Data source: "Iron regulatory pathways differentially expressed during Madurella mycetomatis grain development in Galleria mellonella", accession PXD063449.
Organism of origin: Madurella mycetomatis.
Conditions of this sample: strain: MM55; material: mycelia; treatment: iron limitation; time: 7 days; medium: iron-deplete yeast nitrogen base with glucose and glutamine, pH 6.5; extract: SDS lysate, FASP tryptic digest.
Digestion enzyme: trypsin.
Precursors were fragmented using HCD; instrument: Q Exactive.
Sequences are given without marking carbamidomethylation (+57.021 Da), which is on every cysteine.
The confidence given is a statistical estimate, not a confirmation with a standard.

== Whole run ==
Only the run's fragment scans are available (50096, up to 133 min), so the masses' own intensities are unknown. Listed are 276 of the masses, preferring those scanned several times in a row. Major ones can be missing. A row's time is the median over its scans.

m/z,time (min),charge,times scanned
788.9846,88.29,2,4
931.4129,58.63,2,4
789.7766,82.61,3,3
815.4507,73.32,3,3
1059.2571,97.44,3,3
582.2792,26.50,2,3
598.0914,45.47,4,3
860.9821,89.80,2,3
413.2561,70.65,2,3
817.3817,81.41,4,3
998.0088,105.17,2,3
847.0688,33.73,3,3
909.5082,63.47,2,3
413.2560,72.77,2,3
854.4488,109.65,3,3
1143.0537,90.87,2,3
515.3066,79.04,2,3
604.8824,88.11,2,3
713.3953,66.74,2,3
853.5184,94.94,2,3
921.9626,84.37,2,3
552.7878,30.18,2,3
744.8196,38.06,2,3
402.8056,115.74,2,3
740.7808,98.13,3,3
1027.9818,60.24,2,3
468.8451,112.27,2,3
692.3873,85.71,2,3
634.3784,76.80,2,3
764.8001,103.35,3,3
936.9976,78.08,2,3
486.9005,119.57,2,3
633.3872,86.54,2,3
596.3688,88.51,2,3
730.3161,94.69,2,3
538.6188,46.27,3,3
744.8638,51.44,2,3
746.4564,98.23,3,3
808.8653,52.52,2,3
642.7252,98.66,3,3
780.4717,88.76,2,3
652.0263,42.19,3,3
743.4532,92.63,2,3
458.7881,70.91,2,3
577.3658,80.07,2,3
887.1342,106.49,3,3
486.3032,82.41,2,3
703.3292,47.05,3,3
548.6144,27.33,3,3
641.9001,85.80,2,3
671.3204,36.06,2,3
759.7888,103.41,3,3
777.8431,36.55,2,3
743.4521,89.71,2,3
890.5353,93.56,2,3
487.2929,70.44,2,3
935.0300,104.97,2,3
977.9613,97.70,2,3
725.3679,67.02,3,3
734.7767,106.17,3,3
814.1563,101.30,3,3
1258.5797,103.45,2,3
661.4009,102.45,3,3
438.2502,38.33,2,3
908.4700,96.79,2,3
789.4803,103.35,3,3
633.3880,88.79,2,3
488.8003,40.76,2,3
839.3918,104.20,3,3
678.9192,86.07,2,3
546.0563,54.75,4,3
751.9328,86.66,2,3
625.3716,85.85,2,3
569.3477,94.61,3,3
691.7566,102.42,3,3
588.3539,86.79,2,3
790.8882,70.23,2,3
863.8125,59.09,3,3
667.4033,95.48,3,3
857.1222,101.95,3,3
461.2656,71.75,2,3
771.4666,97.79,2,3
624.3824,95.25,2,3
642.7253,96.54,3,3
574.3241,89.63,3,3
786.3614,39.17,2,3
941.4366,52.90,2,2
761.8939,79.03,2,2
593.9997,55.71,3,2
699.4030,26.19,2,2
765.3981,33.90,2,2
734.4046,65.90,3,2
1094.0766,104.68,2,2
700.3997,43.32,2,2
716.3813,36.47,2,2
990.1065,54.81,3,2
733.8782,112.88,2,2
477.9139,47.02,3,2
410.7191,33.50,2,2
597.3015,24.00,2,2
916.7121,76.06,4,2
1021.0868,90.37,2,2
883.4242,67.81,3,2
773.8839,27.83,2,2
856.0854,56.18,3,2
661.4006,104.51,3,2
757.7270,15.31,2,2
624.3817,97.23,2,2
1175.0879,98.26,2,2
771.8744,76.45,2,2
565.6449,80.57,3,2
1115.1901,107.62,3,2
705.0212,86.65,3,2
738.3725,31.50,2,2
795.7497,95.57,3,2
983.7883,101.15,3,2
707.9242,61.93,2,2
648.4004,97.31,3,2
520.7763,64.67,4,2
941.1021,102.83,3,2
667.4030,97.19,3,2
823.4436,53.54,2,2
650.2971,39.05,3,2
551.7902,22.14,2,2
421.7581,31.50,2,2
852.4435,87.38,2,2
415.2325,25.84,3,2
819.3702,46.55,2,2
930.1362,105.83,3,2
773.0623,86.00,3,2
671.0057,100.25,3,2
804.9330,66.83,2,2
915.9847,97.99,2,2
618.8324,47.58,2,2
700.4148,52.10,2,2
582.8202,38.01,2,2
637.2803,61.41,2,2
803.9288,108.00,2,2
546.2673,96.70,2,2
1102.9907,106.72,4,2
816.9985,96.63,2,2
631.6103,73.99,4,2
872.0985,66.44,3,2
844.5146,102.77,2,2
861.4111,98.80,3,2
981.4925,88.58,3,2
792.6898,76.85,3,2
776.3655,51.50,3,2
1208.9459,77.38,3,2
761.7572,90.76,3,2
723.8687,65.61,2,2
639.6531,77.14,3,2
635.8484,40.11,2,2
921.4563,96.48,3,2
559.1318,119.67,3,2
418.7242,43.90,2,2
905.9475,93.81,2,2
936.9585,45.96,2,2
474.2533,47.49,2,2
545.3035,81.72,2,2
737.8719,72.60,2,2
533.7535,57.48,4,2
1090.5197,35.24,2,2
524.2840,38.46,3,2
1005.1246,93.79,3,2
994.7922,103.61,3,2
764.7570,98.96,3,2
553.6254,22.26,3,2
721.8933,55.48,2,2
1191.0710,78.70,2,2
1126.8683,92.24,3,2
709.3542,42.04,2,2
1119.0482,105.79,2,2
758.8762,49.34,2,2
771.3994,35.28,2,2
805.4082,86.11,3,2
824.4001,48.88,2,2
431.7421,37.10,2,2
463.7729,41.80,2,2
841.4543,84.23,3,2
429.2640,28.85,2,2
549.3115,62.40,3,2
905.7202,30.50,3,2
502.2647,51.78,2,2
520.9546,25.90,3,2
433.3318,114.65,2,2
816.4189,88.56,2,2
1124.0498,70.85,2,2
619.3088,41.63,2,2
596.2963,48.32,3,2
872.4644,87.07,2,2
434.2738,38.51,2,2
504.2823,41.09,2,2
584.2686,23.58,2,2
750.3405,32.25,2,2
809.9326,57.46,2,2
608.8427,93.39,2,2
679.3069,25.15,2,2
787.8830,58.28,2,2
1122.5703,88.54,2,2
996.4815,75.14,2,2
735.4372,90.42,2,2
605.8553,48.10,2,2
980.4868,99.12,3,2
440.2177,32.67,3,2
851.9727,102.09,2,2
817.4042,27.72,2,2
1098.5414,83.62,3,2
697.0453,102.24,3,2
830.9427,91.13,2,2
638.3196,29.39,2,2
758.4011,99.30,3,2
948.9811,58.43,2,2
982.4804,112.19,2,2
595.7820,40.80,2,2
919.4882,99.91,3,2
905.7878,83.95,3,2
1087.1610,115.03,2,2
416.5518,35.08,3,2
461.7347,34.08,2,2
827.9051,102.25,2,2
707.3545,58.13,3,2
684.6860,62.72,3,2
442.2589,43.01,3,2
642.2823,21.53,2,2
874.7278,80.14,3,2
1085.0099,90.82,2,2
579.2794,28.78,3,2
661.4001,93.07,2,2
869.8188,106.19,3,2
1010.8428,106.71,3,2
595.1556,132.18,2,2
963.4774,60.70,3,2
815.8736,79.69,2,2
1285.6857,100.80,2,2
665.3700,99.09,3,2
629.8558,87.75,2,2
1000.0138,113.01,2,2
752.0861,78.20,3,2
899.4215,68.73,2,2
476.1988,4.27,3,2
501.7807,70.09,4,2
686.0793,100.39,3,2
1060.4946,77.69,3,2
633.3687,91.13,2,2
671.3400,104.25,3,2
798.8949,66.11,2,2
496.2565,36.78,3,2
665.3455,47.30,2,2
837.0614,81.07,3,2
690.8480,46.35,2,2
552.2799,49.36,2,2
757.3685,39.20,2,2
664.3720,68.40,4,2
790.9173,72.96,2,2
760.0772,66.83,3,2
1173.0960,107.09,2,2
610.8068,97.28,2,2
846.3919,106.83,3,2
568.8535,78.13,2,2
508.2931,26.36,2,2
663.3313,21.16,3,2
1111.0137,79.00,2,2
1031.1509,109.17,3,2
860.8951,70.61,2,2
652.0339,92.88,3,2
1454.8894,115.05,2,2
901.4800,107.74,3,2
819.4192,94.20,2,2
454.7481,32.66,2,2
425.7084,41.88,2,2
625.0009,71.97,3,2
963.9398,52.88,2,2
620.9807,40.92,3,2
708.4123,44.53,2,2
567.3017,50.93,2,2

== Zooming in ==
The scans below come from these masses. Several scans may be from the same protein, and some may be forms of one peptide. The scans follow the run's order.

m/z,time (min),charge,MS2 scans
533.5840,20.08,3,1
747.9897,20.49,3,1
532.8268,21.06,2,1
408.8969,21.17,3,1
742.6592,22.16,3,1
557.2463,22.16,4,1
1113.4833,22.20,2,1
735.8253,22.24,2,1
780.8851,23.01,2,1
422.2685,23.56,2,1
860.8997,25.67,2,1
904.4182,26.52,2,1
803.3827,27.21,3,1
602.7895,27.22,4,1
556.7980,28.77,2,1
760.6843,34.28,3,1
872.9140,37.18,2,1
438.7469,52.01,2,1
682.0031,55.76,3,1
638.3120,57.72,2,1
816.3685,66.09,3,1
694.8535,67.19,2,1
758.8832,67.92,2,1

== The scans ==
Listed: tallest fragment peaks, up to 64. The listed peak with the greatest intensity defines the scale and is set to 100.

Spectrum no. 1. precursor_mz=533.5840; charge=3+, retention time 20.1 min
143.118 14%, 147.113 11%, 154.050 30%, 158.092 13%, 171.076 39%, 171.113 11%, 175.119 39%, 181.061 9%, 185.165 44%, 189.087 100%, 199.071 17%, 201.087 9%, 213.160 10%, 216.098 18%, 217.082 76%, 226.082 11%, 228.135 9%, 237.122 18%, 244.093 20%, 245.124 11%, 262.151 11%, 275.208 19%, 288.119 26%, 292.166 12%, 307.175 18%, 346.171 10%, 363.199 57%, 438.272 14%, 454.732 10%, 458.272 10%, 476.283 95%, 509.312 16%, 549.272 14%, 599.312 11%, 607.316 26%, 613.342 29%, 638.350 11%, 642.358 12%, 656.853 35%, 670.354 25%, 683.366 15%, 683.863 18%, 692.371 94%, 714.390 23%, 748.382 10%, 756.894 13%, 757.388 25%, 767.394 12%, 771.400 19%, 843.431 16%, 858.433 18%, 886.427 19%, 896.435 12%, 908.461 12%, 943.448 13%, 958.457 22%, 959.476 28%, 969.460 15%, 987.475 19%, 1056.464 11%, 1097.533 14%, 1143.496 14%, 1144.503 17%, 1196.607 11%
Fragment matches:
147.113,y1 +K
275.208,y2 +K
438.272,y3 +Y
509.312,y4 +A
638.350,y5 +E
767.394,y6 +E
896.435,y7 +E
1056.464,y8 +C
1143.496,y9 +S
213.160,b2 +VL
185.165,a2
1144.503,y9 iso1
Peptide matches:
  VLNESCEEEAYKK (90%)
Protein: 40S ribosomal protein S12 (MMYC01_208485, A0A175VQW5)

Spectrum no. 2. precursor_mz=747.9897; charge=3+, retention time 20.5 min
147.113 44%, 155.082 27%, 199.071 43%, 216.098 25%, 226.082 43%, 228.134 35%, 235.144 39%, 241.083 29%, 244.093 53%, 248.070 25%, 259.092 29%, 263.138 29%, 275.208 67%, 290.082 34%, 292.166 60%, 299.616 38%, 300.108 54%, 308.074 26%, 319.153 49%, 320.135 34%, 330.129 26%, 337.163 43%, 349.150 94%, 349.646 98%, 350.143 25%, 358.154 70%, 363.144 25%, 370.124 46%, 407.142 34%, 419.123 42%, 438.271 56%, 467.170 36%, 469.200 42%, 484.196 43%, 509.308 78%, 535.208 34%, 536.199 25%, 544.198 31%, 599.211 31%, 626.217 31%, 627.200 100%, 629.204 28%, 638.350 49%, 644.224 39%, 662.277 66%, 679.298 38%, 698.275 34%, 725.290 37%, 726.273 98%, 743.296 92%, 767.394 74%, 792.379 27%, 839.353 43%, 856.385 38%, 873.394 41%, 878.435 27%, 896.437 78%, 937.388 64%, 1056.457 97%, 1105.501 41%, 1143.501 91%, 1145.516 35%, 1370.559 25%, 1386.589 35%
Against scan 1, this peptide measures about 643.22 Da heavier. Shared peaks include scan 1's y2, y3, y4, y5, y6, y7, y8 and y9. Shifted by that mass: that scan's b2 to 856.385 (b7 here).
Fragment matches:
147.113,y1 +K
275.208,y2 +K
438.271,y3 +Y
509.308,y4 +A
638.350,y5 +E
767.394,y6 +E
896.437,y7 +E
1056.457,y8 +C
1143.501,y9 +S
1386.589,y11 +NE
337.163,b3 +QAH
484.196,b4 +M[+15.9949]
644.224,b5 +C
743.296,b6 +V
856.385,b7 +L
878.435,y7-H2O
319.153,b3-H2O
320.135,b3-NH3
467.170,b4-NH3
626.217,b5-H2O
627.200,b5-NH3
679.298,b6-CH4SO
725.290,b6-H2O
726.273,b6-NH3
363.144,b6-H2O 2+
792.379,b7-CH4SO
839.353,b7-NH3
216.098,internal NE-CO
226.082,internal NE-H2O
228.134,internal LN
241.083,internal EE-H2O
244.093,internal NE
248.070,internal SC
259.092,internal EE
290.082,internal CE
292.166,internal YK
308.074,internal M[+15.9949]C
330.129,internal EEA
407.142,internal M[+15.9949]CV
419.123,internal CEE
544.198,internal HM[+15.9949]CV
Peptide matches:
  QAHM[+15.9949]CVLNESCEEEAYKK (99%)
Protein: 40S ribosomal protein S12 (MMYC01_208485, A0A175VQW5)

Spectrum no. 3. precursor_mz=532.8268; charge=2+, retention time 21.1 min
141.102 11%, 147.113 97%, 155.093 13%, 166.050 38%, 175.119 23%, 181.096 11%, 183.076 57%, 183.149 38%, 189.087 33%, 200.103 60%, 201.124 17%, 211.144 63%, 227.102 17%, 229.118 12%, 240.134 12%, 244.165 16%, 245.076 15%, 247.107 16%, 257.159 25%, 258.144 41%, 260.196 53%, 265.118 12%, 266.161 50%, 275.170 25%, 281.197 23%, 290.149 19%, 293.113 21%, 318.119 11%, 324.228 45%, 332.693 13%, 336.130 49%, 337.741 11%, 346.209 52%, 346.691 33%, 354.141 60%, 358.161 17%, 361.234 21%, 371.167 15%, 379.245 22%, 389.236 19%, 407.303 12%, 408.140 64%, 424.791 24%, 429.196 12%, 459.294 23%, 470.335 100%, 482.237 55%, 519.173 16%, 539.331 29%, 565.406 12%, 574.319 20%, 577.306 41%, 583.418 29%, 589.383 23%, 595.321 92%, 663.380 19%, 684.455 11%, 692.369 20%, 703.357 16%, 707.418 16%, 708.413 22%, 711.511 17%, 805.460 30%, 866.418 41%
Fragment matches:
147.113,y1 +K
260.196,y2 +I
470.335,y4 +PL
583.418,y5 +I
711.511,y6 +K
424.791,y7 2+ +H
354.141,b3 +SEH
482.237,b4 +K
595.321,b5 +I
692.369,b6 +P
346.691,b6 2+
805.460,b7 +L
336.130,b3-H2O
577.306,b5-H2O
189.087,a2
324.228,internal IPL
379.245,internal HKI
Peptide matches:
  SEHKIPLIK (99%)
Protein: 40S ribosomal protein S12 (MMYC01_208485, A0A175VQW5)

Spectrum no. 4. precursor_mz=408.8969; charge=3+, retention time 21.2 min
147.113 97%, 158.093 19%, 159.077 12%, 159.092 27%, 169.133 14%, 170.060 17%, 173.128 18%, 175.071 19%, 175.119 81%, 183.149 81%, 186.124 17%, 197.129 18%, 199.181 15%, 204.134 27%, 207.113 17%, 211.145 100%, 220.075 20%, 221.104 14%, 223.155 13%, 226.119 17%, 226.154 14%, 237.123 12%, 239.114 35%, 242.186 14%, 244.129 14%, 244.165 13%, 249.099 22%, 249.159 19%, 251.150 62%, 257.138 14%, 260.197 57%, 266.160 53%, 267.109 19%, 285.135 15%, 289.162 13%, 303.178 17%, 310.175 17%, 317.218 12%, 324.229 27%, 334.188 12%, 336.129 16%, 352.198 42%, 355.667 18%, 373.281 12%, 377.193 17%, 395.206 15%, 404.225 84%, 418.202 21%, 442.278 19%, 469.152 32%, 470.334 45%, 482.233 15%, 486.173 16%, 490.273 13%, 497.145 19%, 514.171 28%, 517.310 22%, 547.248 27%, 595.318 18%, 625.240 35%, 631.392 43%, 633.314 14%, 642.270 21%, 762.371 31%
Against scan 3, the neutral mass is about 160.03 Da heavier. Shared peaks include scan 3's y1, y2 and y4. Moved by the same mass: scan 3's b3 to 514.171 (b4 here), b4 to 642.270 (b5 here).
Fragment matches:
147.113,y1 +K
260.197,y2 +I
373.281,y3 +L
470.334,y4 +P
514.171,b4
642.270,b5 +K
242.186,y2-H2O
625.240,b5-NH3
220.075,a2
486.173,a4
Peptide matches:
  CSEHKIPLIK (99%)
Protein: 40S ribosomal protein S12 (MMYC01_208485, A0A175VQW5)

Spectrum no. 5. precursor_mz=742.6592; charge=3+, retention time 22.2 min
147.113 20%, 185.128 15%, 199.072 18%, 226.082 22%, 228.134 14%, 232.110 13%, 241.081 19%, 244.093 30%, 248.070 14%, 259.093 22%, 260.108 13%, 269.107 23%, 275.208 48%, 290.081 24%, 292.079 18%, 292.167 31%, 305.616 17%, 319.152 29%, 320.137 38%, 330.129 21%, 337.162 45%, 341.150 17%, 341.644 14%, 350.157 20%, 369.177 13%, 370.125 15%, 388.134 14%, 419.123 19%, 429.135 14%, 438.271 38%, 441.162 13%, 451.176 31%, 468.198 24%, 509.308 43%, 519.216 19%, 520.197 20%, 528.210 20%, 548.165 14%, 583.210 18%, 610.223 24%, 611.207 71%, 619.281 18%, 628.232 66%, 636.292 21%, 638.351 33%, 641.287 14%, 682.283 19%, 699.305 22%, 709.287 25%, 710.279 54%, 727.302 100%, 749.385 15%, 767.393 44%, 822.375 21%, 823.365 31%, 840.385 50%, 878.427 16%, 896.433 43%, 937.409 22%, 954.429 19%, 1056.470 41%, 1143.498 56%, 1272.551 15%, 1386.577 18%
Compared with scan 2, this peptide measures about 15.99 Da lighter. The peaks in common include that scan's y3, y4, y5, y6, y7, y8, y9 and y11. Moved by the same mass: scan 2's b4 to 468.198, b5 to 628.232, b6 to 727.302, b7 to 840.385.
Fragment matches:
147.113,y1 +K
275.208,y2 +K
438.271,y3 +Y
509.308,y4 +A
638.351,y5 +E
767.393,y6 +E
896.433,y7 +E
1056.470,y8 +C
1143.498,y9 +S
1272.551,y10 +E
1386.577,y11 +N
337.162,b3 +QAH
468.198,b4 +M
628.232,b5 +C
727.302,b6 +V
840.385,b7 +L
954.429,b8 +N
749.385,y6-H2O
878.427,y7-H2O
319.152,b3-H2O
320.137,b3-NH3
451.176,b4-NH3
610.223,b5-H2O
611.207,b5-NH3
305.616,b5-H2O 2+
709.287,b6-H2O
710.279,b6-NH3
822.375,b7-H2O
823.365,b7-NH3
937.409,b8-NH3
699.305,a6
226.082,internal NE-H2O
228.134,internal LN
232.110,internal CV-CO
241.081,internal EE-H2O
244.093,internal NE
248.070,internal SC
259.093,internal EE
260.108,internal CV
269.107,internal HM
290.081,internal CE
292.079,internal MC
292.167,internal YK
330.129,internal EEA
370.125,internal EEE-H2O
388.134,internal EEE
419.123,internal CEE
429.135,internal HMC
528.210,internal HMCV
548.165,internal CEEE
Peptide matches:
  QAHMCVLNESCEEEAYKK (99%)
Protein: 40S ribosomal protein S12 (MMYC01_208485, A0A175VQW5)

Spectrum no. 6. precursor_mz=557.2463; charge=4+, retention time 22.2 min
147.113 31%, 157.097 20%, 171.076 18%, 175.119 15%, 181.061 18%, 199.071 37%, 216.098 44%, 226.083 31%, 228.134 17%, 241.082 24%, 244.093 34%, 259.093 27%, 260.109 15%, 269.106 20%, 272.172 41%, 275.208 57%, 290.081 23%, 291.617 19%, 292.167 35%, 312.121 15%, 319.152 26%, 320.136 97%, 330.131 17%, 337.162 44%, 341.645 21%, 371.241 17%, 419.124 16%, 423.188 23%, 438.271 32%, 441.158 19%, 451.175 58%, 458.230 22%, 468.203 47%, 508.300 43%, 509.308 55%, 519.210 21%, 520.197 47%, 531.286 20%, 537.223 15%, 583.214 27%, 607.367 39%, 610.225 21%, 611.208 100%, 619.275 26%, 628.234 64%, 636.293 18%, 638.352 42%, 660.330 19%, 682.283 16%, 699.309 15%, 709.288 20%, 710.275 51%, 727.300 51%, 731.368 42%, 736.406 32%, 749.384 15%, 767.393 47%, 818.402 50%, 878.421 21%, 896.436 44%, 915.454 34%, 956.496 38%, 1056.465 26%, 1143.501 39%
Same neutral mass as scan 5, at another charge and at about the same time. Recurring here: scan 5's y2, y3, y4, y5, y6, y7, y8 and y9.
Fragment matches:
147.113,y1 +K
275.208,y2 +K
438.271,y3 +Y
509.308,y4 +A
638.352,y5 +E
767.393,y6 +E
896.436,y7 +E
1056.465,y8 +C
1143.501,y9 +S
337.162,b3 +QAH
468.203,b4 +M
628.234,b5 +C
727.300,b6 +V
749.384,y6-H2O
878.421,y7-H2O
319.152,b3-H2O
320.136,b3-NH3
451.175,b4-NH3
610.225,b5-H2O
611.208,b5-NH3
709.288,b6-H2O
710.275,b6-NH3
699.309,a6
216.098,internal NE-CO
226.083,internal NE-H2O
228.134,internal LN
241.082,internal EE-H2O
244.093,internal NE
259.093,internal EE
260.109,internal CV
269.106,internal HM
290.081,internal CE
292.167,internal YK
312.121,internal EEA-H2O
330.131,internal EEA
419.124,internal CEE
Peptide matches:
  QAHMCVLNESCEEEAYKK (99%)
Protein: 40S ribosomal protein S12 (MMYC01_208485, A0A175VQW5)

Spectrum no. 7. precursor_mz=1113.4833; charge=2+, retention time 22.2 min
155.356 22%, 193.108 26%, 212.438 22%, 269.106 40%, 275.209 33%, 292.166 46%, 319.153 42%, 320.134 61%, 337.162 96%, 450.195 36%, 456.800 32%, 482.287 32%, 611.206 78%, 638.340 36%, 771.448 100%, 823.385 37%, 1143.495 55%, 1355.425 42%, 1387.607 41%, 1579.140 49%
Same neutral mass as scan 5, in a different charge state and at about the same time. Recurring here: scan 5's b3, y2, y5 and y9.
Fragment matches:
275.209,y2 +KK
638.340,y5 +EAY
1143.495,y9
337.162,b3 +QAH
319.153,b3-H2O
320.134,b3-NH3
450.195,b4-H2O
611.206,b5-NH3
269.106,internal HM
292.166,internal YK
Peptide matches:
  QAHMCVLNESCEEEAYKK (60%)
  other (40%)
Protein: 40S ribosomal protein S12 (MMYC01_208485, A0A175VQW5), if the peptide is right

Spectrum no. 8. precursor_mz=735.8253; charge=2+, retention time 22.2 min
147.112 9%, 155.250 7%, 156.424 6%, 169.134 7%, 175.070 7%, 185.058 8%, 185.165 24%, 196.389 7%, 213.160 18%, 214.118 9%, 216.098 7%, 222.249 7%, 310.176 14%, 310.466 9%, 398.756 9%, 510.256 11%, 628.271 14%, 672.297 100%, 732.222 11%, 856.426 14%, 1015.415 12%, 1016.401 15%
Compared with scan 1, this peptide measures about 128.09 Da lighter. Shared peaks include that scan's b2 and y1. Shifted by that mass: that scan's y3 to 310.176 (y2 here), y5 to 510.256 (y4 here).
Fragment matches:
147.112,y1 +K
310.176,y2 +Y
510.256,y4 +EA
213.160,b2 +VL
185.165,a2
Peptide matches:
  VLNESCEEEAYK (90%)
Protein: 40S ribosomal protein S12 (MMYC01_208485, A0A175VQW5)

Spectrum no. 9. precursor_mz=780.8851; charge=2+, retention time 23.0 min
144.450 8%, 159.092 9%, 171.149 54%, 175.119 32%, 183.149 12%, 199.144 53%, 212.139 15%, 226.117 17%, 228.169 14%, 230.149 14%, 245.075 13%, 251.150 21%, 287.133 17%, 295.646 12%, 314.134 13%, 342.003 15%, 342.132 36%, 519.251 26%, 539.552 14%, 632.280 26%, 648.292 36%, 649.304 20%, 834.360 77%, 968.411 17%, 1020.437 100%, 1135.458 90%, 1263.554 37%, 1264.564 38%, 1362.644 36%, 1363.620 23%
Fragment matches:
175.119,y1 +R
519.251,y4 +SQE
648.292,y5 +E
834.360,y7 +GE
1020.437,y8 +W
1135.458,y9 +D
1263.554,y10 +K
632.280,y10 2+
1362.644,y11 +V
199.144,b2 +VV
287.133,y2-NH3
171.149,a2
228.169,internal VK
159.092,imm(W)
1264.564,y10 iso1
Peptide matches:
  VVVKDWGEESQER (99%)
Protein: 40S ribosomal protein S12 (MMYC01_208485, A0A175VQW5)

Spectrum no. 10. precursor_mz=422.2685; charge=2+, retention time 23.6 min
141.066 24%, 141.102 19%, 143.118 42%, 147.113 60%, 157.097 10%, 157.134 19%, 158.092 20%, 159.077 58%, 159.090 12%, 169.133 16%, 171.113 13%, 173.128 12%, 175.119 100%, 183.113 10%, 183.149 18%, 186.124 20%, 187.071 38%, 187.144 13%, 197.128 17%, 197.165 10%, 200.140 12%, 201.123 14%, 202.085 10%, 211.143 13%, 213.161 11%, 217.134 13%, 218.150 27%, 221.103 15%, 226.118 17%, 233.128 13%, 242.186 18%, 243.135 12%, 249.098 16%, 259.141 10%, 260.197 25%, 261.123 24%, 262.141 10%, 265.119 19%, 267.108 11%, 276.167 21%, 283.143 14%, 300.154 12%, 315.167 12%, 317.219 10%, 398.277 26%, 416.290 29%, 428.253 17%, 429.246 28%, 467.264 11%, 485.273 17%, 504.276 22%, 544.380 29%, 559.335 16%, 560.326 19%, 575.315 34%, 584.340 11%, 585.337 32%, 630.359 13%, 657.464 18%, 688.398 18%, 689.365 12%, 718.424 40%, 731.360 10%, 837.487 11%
Fragment matches:
147.113,y1 +K
260.197,y2 +L
416.290,y4 +GV
544.380,y5 +K
657.464,y6 +L
187.071,b2 +DA
300.154,b3 +L
428.253,b4 +K
485.273,b5 +G
243.135,b5 2+
584.340,b6 +V
242.186,y2-H2O
398.277,y4-H2O
467.264,b5-H2O
159.077,a2
Peptide matches:
  DALKGVLK (98%)
Protein: 40S ribosomal protein S12 (MMYC01_208485, A0A175VQW5)

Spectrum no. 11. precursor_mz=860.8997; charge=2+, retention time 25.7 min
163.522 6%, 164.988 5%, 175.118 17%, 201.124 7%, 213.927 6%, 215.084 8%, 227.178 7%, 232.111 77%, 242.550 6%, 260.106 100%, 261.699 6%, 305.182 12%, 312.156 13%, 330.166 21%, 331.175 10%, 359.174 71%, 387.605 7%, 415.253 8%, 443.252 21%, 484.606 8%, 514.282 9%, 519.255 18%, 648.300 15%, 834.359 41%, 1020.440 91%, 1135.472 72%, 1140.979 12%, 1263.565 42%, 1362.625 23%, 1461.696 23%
Against scan 9, the neutral mass is about 160.03 Da heavier. Shared peaks include that scan's y1, y4, y5, y7, y8, y9, y10 and y11. Shifted by that mass: scan 9's b2 to 359.174 (b3 here).
Fragment matches:
175.118,y1 +R
519.255,y4 +SQE
648.300,y5 +E
834.359,y7 +GE
1020.440,y8 +W
1135.472,y9 +D
1263.565,y10 +K
1362.625,y11 +V
1461.696,y12 +V
260.106,b2 +CV
359.174,b3 +V
232.111,a2
331.175,a3
Peptide matches:
  CVVVKDWGEESQER (99%)
Protein: 40S ribosomal protein S12 (MMYC01_208485, A0A175VQW5)

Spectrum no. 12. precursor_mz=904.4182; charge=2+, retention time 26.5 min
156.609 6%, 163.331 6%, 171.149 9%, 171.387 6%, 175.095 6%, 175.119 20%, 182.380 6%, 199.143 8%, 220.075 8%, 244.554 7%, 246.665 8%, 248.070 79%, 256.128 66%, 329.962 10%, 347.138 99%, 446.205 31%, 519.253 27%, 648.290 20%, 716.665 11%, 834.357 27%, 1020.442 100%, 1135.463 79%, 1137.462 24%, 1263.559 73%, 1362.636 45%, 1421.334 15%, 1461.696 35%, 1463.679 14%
Compared with scan 11, the neutral mass is about 87.04 Da heavier. Recurring here: that scan's y4, y5, y7, y8, y9, y10, y11 and y12. Moved by the same mass: scan 11's b2 to 347.138 (b3 here), b3 to 446.205 (b4 here).
Fragment matches:
175.119,y1 +R
519.253,y4 +SQE
648.290,y5 +E
834.357,y7 +GE
1020.442,y8 +W
1135.463,y9 +D
1263.559,y10 +K
1362.636,y11 +V
1461.696,y12 +V
248.070,b2 +SC
347.138,b3 +V
446.205,b4 +V
220.075,a2
171.149,internal VV-CO
199.143,internal VV
Peptide matches:
  SCVVVKDWGEESQER (99%)
Protein: 40S ribosomal protein S12 (MMYC01_208485, A0A175VQW5)

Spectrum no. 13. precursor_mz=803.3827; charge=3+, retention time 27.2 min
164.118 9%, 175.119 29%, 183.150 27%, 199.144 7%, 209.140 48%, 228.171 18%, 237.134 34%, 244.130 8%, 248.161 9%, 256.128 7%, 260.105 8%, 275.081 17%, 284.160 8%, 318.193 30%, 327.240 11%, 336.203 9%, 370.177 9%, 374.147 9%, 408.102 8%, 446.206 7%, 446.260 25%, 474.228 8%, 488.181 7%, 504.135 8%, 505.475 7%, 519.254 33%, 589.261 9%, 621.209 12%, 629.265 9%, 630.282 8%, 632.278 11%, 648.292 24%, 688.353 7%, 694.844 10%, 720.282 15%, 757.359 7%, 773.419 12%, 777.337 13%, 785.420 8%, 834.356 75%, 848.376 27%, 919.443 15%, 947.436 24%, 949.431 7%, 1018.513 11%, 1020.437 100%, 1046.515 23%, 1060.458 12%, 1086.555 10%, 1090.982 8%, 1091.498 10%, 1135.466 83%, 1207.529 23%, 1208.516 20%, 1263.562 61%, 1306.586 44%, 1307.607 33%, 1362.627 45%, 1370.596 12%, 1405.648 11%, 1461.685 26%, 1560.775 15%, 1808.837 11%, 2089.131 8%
Relative to scan 12, the neutral mass is about 600.30 Da heavier. Shared peaks include scan 12's y4, y5, y7, y8, y9, y10, y11 and y12. Moved by the same mass: that scan's b2 to 848.376 (b7 here), b3 to 947.436 (b8 here), b4 to 1046.515 (b9 here).
Fragment matches:
175.119,y1 +R
519.254,y4 +SQE
648.292,y5 +E
777.337,y6 +E
834.356,y7 +G
1020.437,y8 +W
1135.466,y9 +D
1263.562,y10 +K
632.278,y10 2+
1362.627,y11 +V
1461.685,y12 +V
1560.775,y13 +V
1090.982,y18 2+
228.171,b2 +KV
327.240,b3 +V
688.353,b6 +NCS
848.376,b7 +C
947.436,b8 +V
474.228,b8 2+
1046.515,b9 +V
694.844,b12 2+ +VKD
630.282,y5-H2O
919.443,a8
1018.513,a9
199.144,internal VV
244.130,internal KD
260.105,internal CV
275.081,internal NC
374.147,internal VNC
408.102,internal CSC
446.206,internal SCVV
488.181,internal DWGE
Peptide matches:
  KVVNCSCVVVKDWGEESQER (99%)
Protein: 40S ribosomal protein S12 (MMYC01_208485, A0A175VQW5)

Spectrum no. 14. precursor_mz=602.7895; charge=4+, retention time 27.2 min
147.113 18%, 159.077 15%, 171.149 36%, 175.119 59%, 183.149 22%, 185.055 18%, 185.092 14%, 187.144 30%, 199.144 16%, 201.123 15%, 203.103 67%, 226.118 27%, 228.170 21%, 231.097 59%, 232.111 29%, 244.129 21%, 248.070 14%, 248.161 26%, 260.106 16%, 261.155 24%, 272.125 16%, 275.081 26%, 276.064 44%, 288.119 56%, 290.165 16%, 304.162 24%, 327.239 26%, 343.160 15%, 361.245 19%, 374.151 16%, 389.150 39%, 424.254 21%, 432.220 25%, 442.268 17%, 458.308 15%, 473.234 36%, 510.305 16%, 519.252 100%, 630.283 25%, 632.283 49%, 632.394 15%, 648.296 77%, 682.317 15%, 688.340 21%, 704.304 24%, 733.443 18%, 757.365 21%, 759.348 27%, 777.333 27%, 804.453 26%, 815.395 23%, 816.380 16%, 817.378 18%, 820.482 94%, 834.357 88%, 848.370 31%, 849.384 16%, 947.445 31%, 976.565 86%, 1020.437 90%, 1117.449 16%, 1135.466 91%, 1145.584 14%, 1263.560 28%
Same neutral mass as scan 13, at another charge and at about the same time. Recurring here: that scan's y4, y5, y6, y7, y8, y9, y10 and y10 2+.
Fragment matches:
175.119,y1 +R
304.162,y2 +E
432.220,y3 +Q
519.252,y4 +S
648.296,y5 +E
777.333,y6 +E
834.357,y7 +G
1020.437,y8 +W
1135.466,y9 +D
1263.560,y10 +K
632.283,y10 2+
228.170,b2 +KV
327.239,b3 +V
688.340,b6 +NCS
848.370,b7 +C
947.445,b8 +V
1145.584,b10 +VV
630.283,y5-H2O
1117.449,y9-H2O
424.254,b4-NH3
171.149,internal VV-CO
199.144,internal VV
232.111,internal CV-CO
244.129,internal KD
248.070,internal CS
260.106,internal CV
275.081,internal NC
374.151,internal VNC
442.268,internal VVKD
Peptide matches:
  KVVNCSCVVVKDWGEESQER (99%)
Protein: 40S ribosomal protein S12 (MMYC01_208485, A0A175VQW5)

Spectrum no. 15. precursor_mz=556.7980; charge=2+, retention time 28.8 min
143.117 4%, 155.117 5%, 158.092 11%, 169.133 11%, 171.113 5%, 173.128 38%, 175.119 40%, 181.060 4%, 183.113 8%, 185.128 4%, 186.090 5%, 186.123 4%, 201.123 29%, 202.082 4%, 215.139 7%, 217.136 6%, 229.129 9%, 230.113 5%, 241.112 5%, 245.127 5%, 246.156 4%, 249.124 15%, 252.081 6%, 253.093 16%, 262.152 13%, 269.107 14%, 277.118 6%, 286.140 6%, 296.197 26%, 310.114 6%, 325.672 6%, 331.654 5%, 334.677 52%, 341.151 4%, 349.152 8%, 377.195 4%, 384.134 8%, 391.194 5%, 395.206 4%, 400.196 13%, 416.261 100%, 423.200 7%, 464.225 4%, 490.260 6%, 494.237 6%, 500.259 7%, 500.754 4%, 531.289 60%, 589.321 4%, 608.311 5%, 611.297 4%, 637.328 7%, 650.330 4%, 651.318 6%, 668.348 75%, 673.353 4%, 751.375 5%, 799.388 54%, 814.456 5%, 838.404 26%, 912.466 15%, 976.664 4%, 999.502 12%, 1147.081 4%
Fragment matches:
175.119,y1 +R
246.156,y2 +A
416.261,y4 +GL
531.289,y5 +D
668.348,y6 +H
334.677,y6 2+
799.388,y7 +M
400.196,y7 2+
912.466,y8 +L
999.502,y9 +S
500.259,y9 2+
201.123,b2 +LS
158.092,y1-NH3
229.129,y2-NH3
650.330,y6-H2O
651.318,y6-NH3
325.672,y6-H2O 2+
391.194,y7-H2O 2+
183.113,b2-H2O
296.197,b3-H2O
173.128,a2
143.117,internal GL-CO
171.113,internal GL
185.128,internal LA
241.112,internal MH-CO
253.093,internal HD
269.107,internal MH
286.140,internal DGL
310.114,internal HDG
384.134,internal MHD
423.200,internal HDGL
Peptide matches:
  LSLMHDGLAR (99%)
Protein: 40S ribosomal protein S12 (MMYC01_208485, A0A175VQW5)

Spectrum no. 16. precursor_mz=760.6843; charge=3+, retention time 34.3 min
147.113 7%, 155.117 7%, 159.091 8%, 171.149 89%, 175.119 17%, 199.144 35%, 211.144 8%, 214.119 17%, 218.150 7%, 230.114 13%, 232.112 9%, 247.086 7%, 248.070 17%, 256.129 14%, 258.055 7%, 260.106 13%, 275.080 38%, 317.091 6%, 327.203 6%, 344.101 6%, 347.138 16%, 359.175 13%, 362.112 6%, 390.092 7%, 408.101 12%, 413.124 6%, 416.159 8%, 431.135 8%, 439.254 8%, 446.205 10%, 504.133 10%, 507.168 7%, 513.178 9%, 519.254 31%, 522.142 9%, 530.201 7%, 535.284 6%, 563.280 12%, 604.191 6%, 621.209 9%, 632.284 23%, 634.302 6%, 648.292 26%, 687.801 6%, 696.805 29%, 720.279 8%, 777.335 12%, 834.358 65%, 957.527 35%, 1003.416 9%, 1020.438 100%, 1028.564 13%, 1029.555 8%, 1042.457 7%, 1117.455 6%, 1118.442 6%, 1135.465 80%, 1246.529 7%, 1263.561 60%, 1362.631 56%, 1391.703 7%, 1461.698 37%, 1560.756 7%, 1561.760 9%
Relative to scan 13, the neutral mass is about 128.10 Da lighter. Recurring here: scan 13's y7, y8, y9, y10, y10 2+, y11, y12 and y13. Shifted by that mass: that scan's b3 to 199.144 (b2 here), b7 to 720.279 (b6 here).
Fragment matches:
175.119,y1 +R
519.254,y4 +SQE
648.292,y5 +E
777.335,y6 +E
834.358,y7 +G
1020.438,y8 +W
1135.465,y9 +D
1263.561,y10 +K
632.284,y10 2+
1362.631,y11 +V
1461.698,y12 +V
1560.756,y13 +V
199.144,b2 +VV
720.279,b6
1003.416,y8-NH3
1117.455,y9-H2O
1118.442,y9-NH3
1246.529,y10-NH3
171.149,a2
214.119,internal VN
232.112,internal CV-CO
247.086,internal NC-CO
248.070,internal CS
260.106,internal CV
275.080,internal NC
344.101,internal NCS-H2O
347.138,internal SCV
359.175,internal CVV
362.112,internal NCS
390.092,internal CSC-H2O
408.101,internal CSC
446.205,internal SCVV
507.168,internal CSCV
522.142,internal NCSC
159.091,imm(W)
1561.760,y13 iso1
Peptide matches:
  VVNCSCVVVKDWGEESQER (99%)
Protein: 40S ribosomal protein S12 (MMYC01_208485, A0A175VQW5)
Probably co-isolated: KAEYAPLLDEATAK, charge 2, m/z 760.40; its peaks: y1 147.113, y2 218.150, b5 563.280, y6 634.302, y9 957.527, y10 1028.564, y13 1391.703

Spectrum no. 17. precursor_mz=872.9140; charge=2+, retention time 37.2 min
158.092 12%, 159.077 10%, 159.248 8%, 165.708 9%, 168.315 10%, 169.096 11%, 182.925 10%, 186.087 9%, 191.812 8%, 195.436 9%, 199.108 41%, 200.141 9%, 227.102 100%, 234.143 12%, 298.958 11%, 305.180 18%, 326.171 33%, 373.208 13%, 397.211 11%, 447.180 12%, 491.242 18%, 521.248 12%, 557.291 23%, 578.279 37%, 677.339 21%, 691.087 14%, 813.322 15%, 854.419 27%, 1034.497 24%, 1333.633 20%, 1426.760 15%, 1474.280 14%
Fragment matches:
234.143,y2 +SK
305.180,y3 +A
491.242,y5 +AD
578.279,y6 +S
677.339,y7 +V
1034.497,y10 +EVE
1333.633,y13 +VAE
186.087,b2 +NA
158.092,a2
326.171,internal PEV
Peptide matches:
  NAPEVAEEVEVSADASK (99%)
Protein: 40S ribosomal protein S12 (MMYC01_208485, A0A175VQW5)

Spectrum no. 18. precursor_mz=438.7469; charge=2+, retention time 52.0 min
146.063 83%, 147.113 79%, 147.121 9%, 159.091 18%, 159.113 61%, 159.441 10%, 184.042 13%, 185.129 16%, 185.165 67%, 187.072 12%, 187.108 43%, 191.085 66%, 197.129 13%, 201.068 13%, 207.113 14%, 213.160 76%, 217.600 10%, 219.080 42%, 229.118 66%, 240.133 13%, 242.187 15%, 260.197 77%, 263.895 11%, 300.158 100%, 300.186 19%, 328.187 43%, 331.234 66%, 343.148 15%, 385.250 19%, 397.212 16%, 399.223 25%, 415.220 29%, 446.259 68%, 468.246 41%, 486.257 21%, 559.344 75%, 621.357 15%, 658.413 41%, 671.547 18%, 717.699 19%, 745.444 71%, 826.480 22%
Fragment matches:
147.113,y1 +K
260.197,y2 +L
331.234,y3 +A
446.259,y4 +D
559.344,y5 +L
658.413,y6 +V
745.444,y7 +S
219.080,b2 +MS
242.187,y2-H2O
201.068,b2-H2O
191.085,a2
328.187,internal VLD
399.223,internal VLDA
415.220,internal SVLD
Peptide matches:
  MSVLDALK (99%)
Protein: 40S ribosomal protein S12 (MMYC01_208485, A0A175VQW5)

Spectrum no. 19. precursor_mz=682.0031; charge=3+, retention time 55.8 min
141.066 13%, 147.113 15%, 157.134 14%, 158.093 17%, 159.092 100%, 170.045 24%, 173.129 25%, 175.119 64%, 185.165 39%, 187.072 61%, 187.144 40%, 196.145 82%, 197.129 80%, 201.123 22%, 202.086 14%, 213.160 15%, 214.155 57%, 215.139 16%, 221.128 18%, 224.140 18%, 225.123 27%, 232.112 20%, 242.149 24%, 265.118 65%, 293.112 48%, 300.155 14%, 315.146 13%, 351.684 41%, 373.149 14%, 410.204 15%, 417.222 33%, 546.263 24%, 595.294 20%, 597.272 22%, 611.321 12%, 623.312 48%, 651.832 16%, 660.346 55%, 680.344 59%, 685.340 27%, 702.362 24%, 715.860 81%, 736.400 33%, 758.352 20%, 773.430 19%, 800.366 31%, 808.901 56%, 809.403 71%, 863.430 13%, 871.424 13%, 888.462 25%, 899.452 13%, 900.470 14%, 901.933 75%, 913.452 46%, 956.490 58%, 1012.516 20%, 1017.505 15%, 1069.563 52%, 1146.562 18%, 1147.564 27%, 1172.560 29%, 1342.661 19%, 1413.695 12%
Fragment matches:
175.119,y1 +R
417.222,y4 +GNA
546.263,y5 +E
702.362,y6 +R
351.684,y6 2+
595.294,y10 2+
651.832,y11 2+ +L
680.344,y12 2+ +G
715.860,y13 2+ +A
808.901,y14 2+ +W
901.933,y16 2+ +GE
242.149,b2 +QL
685.340,b6
1342.661,b12
158.093,y1-NH3
265.118,y5-NH3 2+
800.366,y7-NH3
913.452,y8-NH3
1012.516,y9-NH3
1172.560,y10-NH3
1413.695,y13-NH3
224.140,b2-H2O
225.123,b2-NH3
410.204,b4-H2O
597.272,b5-NH3
214.155,a2
185.165,internal VL-CO
187.072,internal GE
213.160,internal VL
300.155,internal LGE
315.146,internal WAG
373.149,internal GEW
159.092,imm(W)
809.403,y14 2+ iso1
Peptide matches:
  QLGEWAGLCVLDREGNAR (99%)
Protein: 40S ribosomal protein S12 (MMYC01_208485, A0A175VQW5)

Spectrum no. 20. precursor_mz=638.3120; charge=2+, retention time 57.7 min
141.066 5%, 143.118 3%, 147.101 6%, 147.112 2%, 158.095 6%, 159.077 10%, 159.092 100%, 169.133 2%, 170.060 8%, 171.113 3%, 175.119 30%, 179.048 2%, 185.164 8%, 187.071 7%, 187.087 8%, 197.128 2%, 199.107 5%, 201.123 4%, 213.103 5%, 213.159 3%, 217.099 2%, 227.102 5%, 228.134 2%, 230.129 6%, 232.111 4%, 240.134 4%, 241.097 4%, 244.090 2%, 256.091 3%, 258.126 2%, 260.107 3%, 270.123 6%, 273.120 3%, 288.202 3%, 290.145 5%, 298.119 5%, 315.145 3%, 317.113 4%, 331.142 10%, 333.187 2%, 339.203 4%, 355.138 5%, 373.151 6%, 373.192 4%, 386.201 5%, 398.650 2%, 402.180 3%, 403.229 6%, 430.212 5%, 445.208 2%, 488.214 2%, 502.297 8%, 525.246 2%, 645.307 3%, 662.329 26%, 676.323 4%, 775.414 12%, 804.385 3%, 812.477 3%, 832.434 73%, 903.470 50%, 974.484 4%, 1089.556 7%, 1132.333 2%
Fragment matches:
175.119,y1 +R
290.145,y2 +D
403.229,y3 +L
502.297,y4 +V
662.329,y5 +C
775.414,y6 +L
832.434,y7 +G
903.470,y8 +A
1089.556,y9 +W
187.071,b2 +GE
373.151,b3 +W
158.095,y1-NH3
273.120,y2-NH3
386.201,y3-NH3
645.307,y5-NH3
355.138,b3-H2O
159.077,a2
143.118,internal GL-CO
171.113,internal GL
185.164,internal VL-CO
213.159,internal VL
230.129,internal WA-CO
232.111,internal CV-CO
258.126,internal WA
260.107,internal CV
315.145,internal WAG
331.142,internal GLC
373.192,internal LCV
402.180,internal AGLC
430.212,internal GLCV
488.214,internal CVLD
159.092,imm(W)
Peptide matches:
  GEWAGLCVLDR (99%)
Protein: 40S ribosomal protein S12 (MMYC01_208485, A0A175VQW5)

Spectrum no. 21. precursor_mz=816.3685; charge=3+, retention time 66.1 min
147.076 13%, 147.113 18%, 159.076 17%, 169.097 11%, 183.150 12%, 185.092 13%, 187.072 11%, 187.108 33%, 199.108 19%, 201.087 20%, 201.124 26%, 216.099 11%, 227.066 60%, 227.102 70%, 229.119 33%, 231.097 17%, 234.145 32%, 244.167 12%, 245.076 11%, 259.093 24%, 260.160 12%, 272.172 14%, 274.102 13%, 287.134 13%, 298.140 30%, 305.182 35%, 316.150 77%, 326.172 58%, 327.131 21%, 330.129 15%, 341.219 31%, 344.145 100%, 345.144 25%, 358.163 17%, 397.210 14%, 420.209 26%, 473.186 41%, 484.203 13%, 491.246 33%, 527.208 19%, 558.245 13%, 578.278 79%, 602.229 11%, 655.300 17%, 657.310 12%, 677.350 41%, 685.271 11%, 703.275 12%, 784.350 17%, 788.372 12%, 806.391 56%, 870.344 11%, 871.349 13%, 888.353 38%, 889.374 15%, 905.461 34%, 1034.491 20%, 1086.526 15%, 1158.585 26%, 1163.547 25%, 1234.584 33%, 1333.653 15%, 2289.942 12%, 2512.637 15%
Against scan 17, the neutral mass is about 702.27 Da heavier. Shared peaks include scan 17's y2, y3, y5, y6, y7, y10 and y13. Shifted by that mass: scan 17's b2 to 888.353 (b8 here).
Fragment matches:
147.113,y1 +K
234.145,y2 +S
305.182,y3 +A
420.209,y4 +D
491.246,y5 +A
578.278,y6 +S
677.350,y7 +V
806.391,y8 +E
905.461,y9 +V
1034.491,y10 +E
1163.547,y11 +E
1234.584,y12 +A
1333.653,y13 +V
245.076,b2 +[+42.0106]-SD
344.145,b3 +V
473.186,b4 +E
602.229,b5 +E
703.275,b6 +T
888.353,b8 +NA
788.372,y8-H2O
227.066,b2-H2O
685.271,b6-H2O
870.344,b8-H2O
316.150,a3
159.076,internal SA
169.097,internal AP
187.072,internal AD
187.108,internal VS
199.108,internal PE-CO
201.087,internal AE
201.124,internal VE-CO
216.099,internal TN
227.102,internal PE
229.119,internal VE
231.097,internal ET
259.093,internal EE
274.102,internal SAD
287.134,internal TNA
298.140,internal APE
326.172,internal PEV
330.129,internal AEE
358.163,internal VEE
397.210,internal APEV
871.349,b8-H2O iso1
Peptide matches:
  [+42.0106]-SDVEETNAPEVAEEVEVSADASK (99%)
Protein: 40S ribosomal protein S12 (MMYC01_208485, A0A175VQW5)

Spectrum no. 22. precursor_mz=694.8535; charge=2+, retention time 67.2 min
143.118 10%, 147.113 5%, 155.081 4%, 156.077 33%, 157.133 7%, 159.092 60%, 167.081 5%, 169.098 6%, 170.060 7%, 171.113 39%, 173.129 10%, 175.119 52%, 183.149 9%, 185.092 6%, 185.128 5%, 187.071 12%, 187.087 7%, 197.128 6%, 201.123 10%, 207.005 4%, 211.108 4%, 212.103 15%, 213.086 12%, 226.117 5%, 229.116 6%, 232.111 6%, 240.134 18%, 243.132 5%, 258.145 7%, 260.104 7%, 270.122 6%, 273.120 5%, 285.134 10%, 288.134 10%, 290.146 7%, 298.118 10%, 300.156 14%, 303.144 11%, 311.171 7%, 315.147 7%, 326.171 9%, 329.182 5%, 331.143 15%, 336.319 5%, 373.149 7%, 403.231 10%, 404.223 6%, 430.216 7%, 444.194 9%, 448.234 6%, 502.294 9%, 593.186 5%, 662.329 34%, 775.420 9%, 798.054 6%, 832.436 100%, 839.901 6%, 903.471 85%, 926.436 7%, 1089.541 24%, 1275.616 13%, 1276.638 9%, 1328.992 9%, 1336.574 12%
Against scan 20, the neutral mass is about 113.08 Da heavier. Recurring here: that scan's y1, y2, y3, y4, y5, y6, y7 and y8. Shifted by that mass: scan 20's b2 to 300.156 (b3 here).
Fragment matches:
175.119,y1 +R
290.146,y2 +D
403.231,y3 +L
502.294,y4 +V
662.329,y5 +C
775.420,y6 +L
832.436,y7 +G
903.471,y8 +A
1275.616,y11 +GEW
171.113,b2 +LG
300.156,b3 +E
273.120,y2-NH3
143.118,a2
187.071,internal GE
201.123,internal LD-CO
229.116,internal LD
232.111,internal CV-CO
260.104,internal CV
315.147,internal WAG
331.143,internal GLC
373.149,internal GEW
159.092,imm(W)
Peptide matches:
  LGEWAGLCVLDR (99%)
Protein: 40S ribosomal protein S12 (MMYC01_208485, A0A175VQW5)

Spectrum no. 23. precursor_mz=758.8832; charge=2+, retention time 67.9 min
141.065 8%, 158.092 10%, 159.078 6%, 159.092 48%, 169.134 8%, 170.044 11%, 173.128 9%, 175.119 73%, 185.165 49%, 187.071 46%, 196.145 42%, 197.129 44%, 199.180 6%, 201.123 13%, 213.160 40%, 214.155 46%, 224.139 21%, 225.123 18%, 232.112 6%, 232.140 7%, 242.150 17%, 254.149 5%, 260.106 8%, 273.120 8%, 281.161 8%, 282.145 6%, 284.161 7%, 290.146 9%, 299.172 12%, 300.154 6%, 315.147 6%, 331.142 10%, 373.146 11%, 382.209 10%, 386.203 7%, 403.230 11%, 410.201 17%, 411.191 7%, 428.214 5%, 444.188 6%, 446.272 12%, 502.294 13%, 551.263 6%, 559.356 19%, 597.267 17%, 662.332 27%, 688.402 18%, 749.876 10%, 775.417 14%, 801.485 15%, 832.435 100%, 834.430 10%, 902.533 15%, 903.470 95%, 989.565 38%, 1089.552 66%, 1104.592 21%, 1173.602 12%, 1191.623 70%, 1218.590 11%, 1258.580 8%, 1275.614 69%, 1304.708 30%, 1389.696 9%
Compared with scan 22, this peptide measures about 128.06 Da heavier. Shared peaks include scan 22's y2, y3, y4, y5, y6, y7, y8 and y11. Moved by the same mass: that scan's b2 to 299.172 (b3 here), b3 to 428.214 (b4 here).
Fragment matches:
175.119,y1 +R
290.146,y2 +D
403.230,y3 +L
502.294,y4 +V
662.332,y5 +C
775.417,y6 +L
832.435,y7 +G
903.470,y8 +A
1089.552,y9 +W
1218.590,y10 +E
1275.614,y11 +G
242.150,b2 +QL
299.172,b3 +G
428.214,b4 +E
158.092,y1-NH3
273.120,y2-NH3
386.203,y3-NH3
1258.580,y11-NH3
224.139,b2-H2O
225.123,b2-NH3
281.161,b3-H2O
282.145,b3-NH3
410.201,b4-H2O
411.191,b4-NH3
597.267,b5-NH3
214.155,a2
749.876,parent-H2O 2+
159.078,internal GE-CO
185.165,internal VL-CO
187.071,internal GE
213.160,internal VL
232.112,internal CV-CO
260.106,internal CV
300.154,internal LGE
315.147,internal WAG
331.142,internal GLC
444.188,internal GEWA
159.092,imm(W)
Peptide matches:
  QLGEWAGLCVLDR (99%)
Protein: 40S ribosomal protein S12 (MMYC01_208485, A0A175VQW5)

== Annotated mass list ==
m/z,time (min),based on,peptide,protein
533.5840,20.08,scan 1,VLNESCEEEAYKK,40S ribosomal protein S12 (A0A175VQW5)
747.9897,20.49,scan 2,QAHM[+15.9949]CVLNESCEEEAYKK,40S ribosomal protein S12 (A0A175VQW5)
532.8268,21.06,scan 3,SEHKIPLIK,40S ribosomal protein S12 (A0A175VQW5)
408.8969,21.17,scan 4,CSEHKIPLIK,40S ribosomal protein S12 (A0A175VQW5)
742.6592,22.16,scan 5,QAHMCVLNESCEEEAYKK,40S ribosomal protein S12 (A0A175VQW5)
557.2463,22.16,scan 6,QAHMCVLNESCEEEAYKK,40S ribosomal protein S12 (A0A175VQW5)
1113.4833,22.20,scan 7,QAHMCVLNESCEEEAYKK (uncertain),"40S ribosomal protein S12 (A0A175VQW5), if the peptide is right"
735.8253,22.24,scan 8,VLNESCEEEAYK,40S ribosomal protein S12 (A0A175VQW5)
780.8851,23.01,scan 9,VVVKDWGEESQER,40S ribosomal protein S12 (A0A175VQW5)
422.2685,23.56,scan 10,DALKGVLK,40S ribosomal protein S12 (A0A175VQW5)
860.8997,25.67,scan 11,CVVVKDWGEESQER,40S ribosomal protein S12 (A0A175VQW5)
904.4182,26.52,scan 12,SCVVVKDWGEESQER,40S ribosomal protein S12 (A0A175VQW5)
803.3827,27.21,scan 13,KVVNCSCVVVKDWGEESQER,40S ribosomal protein S12 (A0A175VQW5)
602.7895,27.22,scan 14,KVVNCSCVVVKDWGEESQER,40S ribosomal protein S12 (A0A175VQW5)
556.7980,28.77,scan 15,LSLMHDGLAR,40S ribosomal protein S12 (A0A175VQW5)
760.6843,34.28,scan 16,VVNCSCVVVKDWGEESQER,40S ribosomal protein S12 (A0A175VQW5)
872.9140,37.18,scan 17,NAPEVAEEVEVSADASK,40S ribosomal protein S12 (A0A175VQW5)
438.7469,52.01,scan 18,MSVLDALK,40S ribosomal protein S12 (A0A175VQW5)
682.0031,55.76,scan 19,QLGEWAGLCVLDREGNAR,40S ribosomal protein S12 (A0A175VQW5)
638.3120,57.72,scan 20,GEWAGLCVLDR,40S ribosomal protein S12 (A0A175VQW5)
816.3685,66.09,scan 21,[+42.0106]-SDVEETNAPEVAEEVEVSADASK,40S ribosomal protein S12 (A0A175VQW5)
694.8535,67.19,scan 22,LGEWAGLCVLDR,40S ribosomal protein S12 (A0A175VQW5)
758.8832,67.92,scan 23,QLGEWAGLCVLDR,40S ribosomal protein S12 (A0A175VQW5)

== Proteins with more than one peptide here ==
- Scans 1, 2, 3, 4, 5, 6, 8, 9, 10, 11, 12, 13, 14, 15, 16, 17, 18, 19, 20, 21, 22 and 23: 19 peptides of 40S ribosomal protein S12 (MMYC01_208485, A0A175VQW5). These scans cover residues 2-24, 27-48, 61-78, 84-93 and 99-136 of its 147 residues. Scan 7 may belong here too.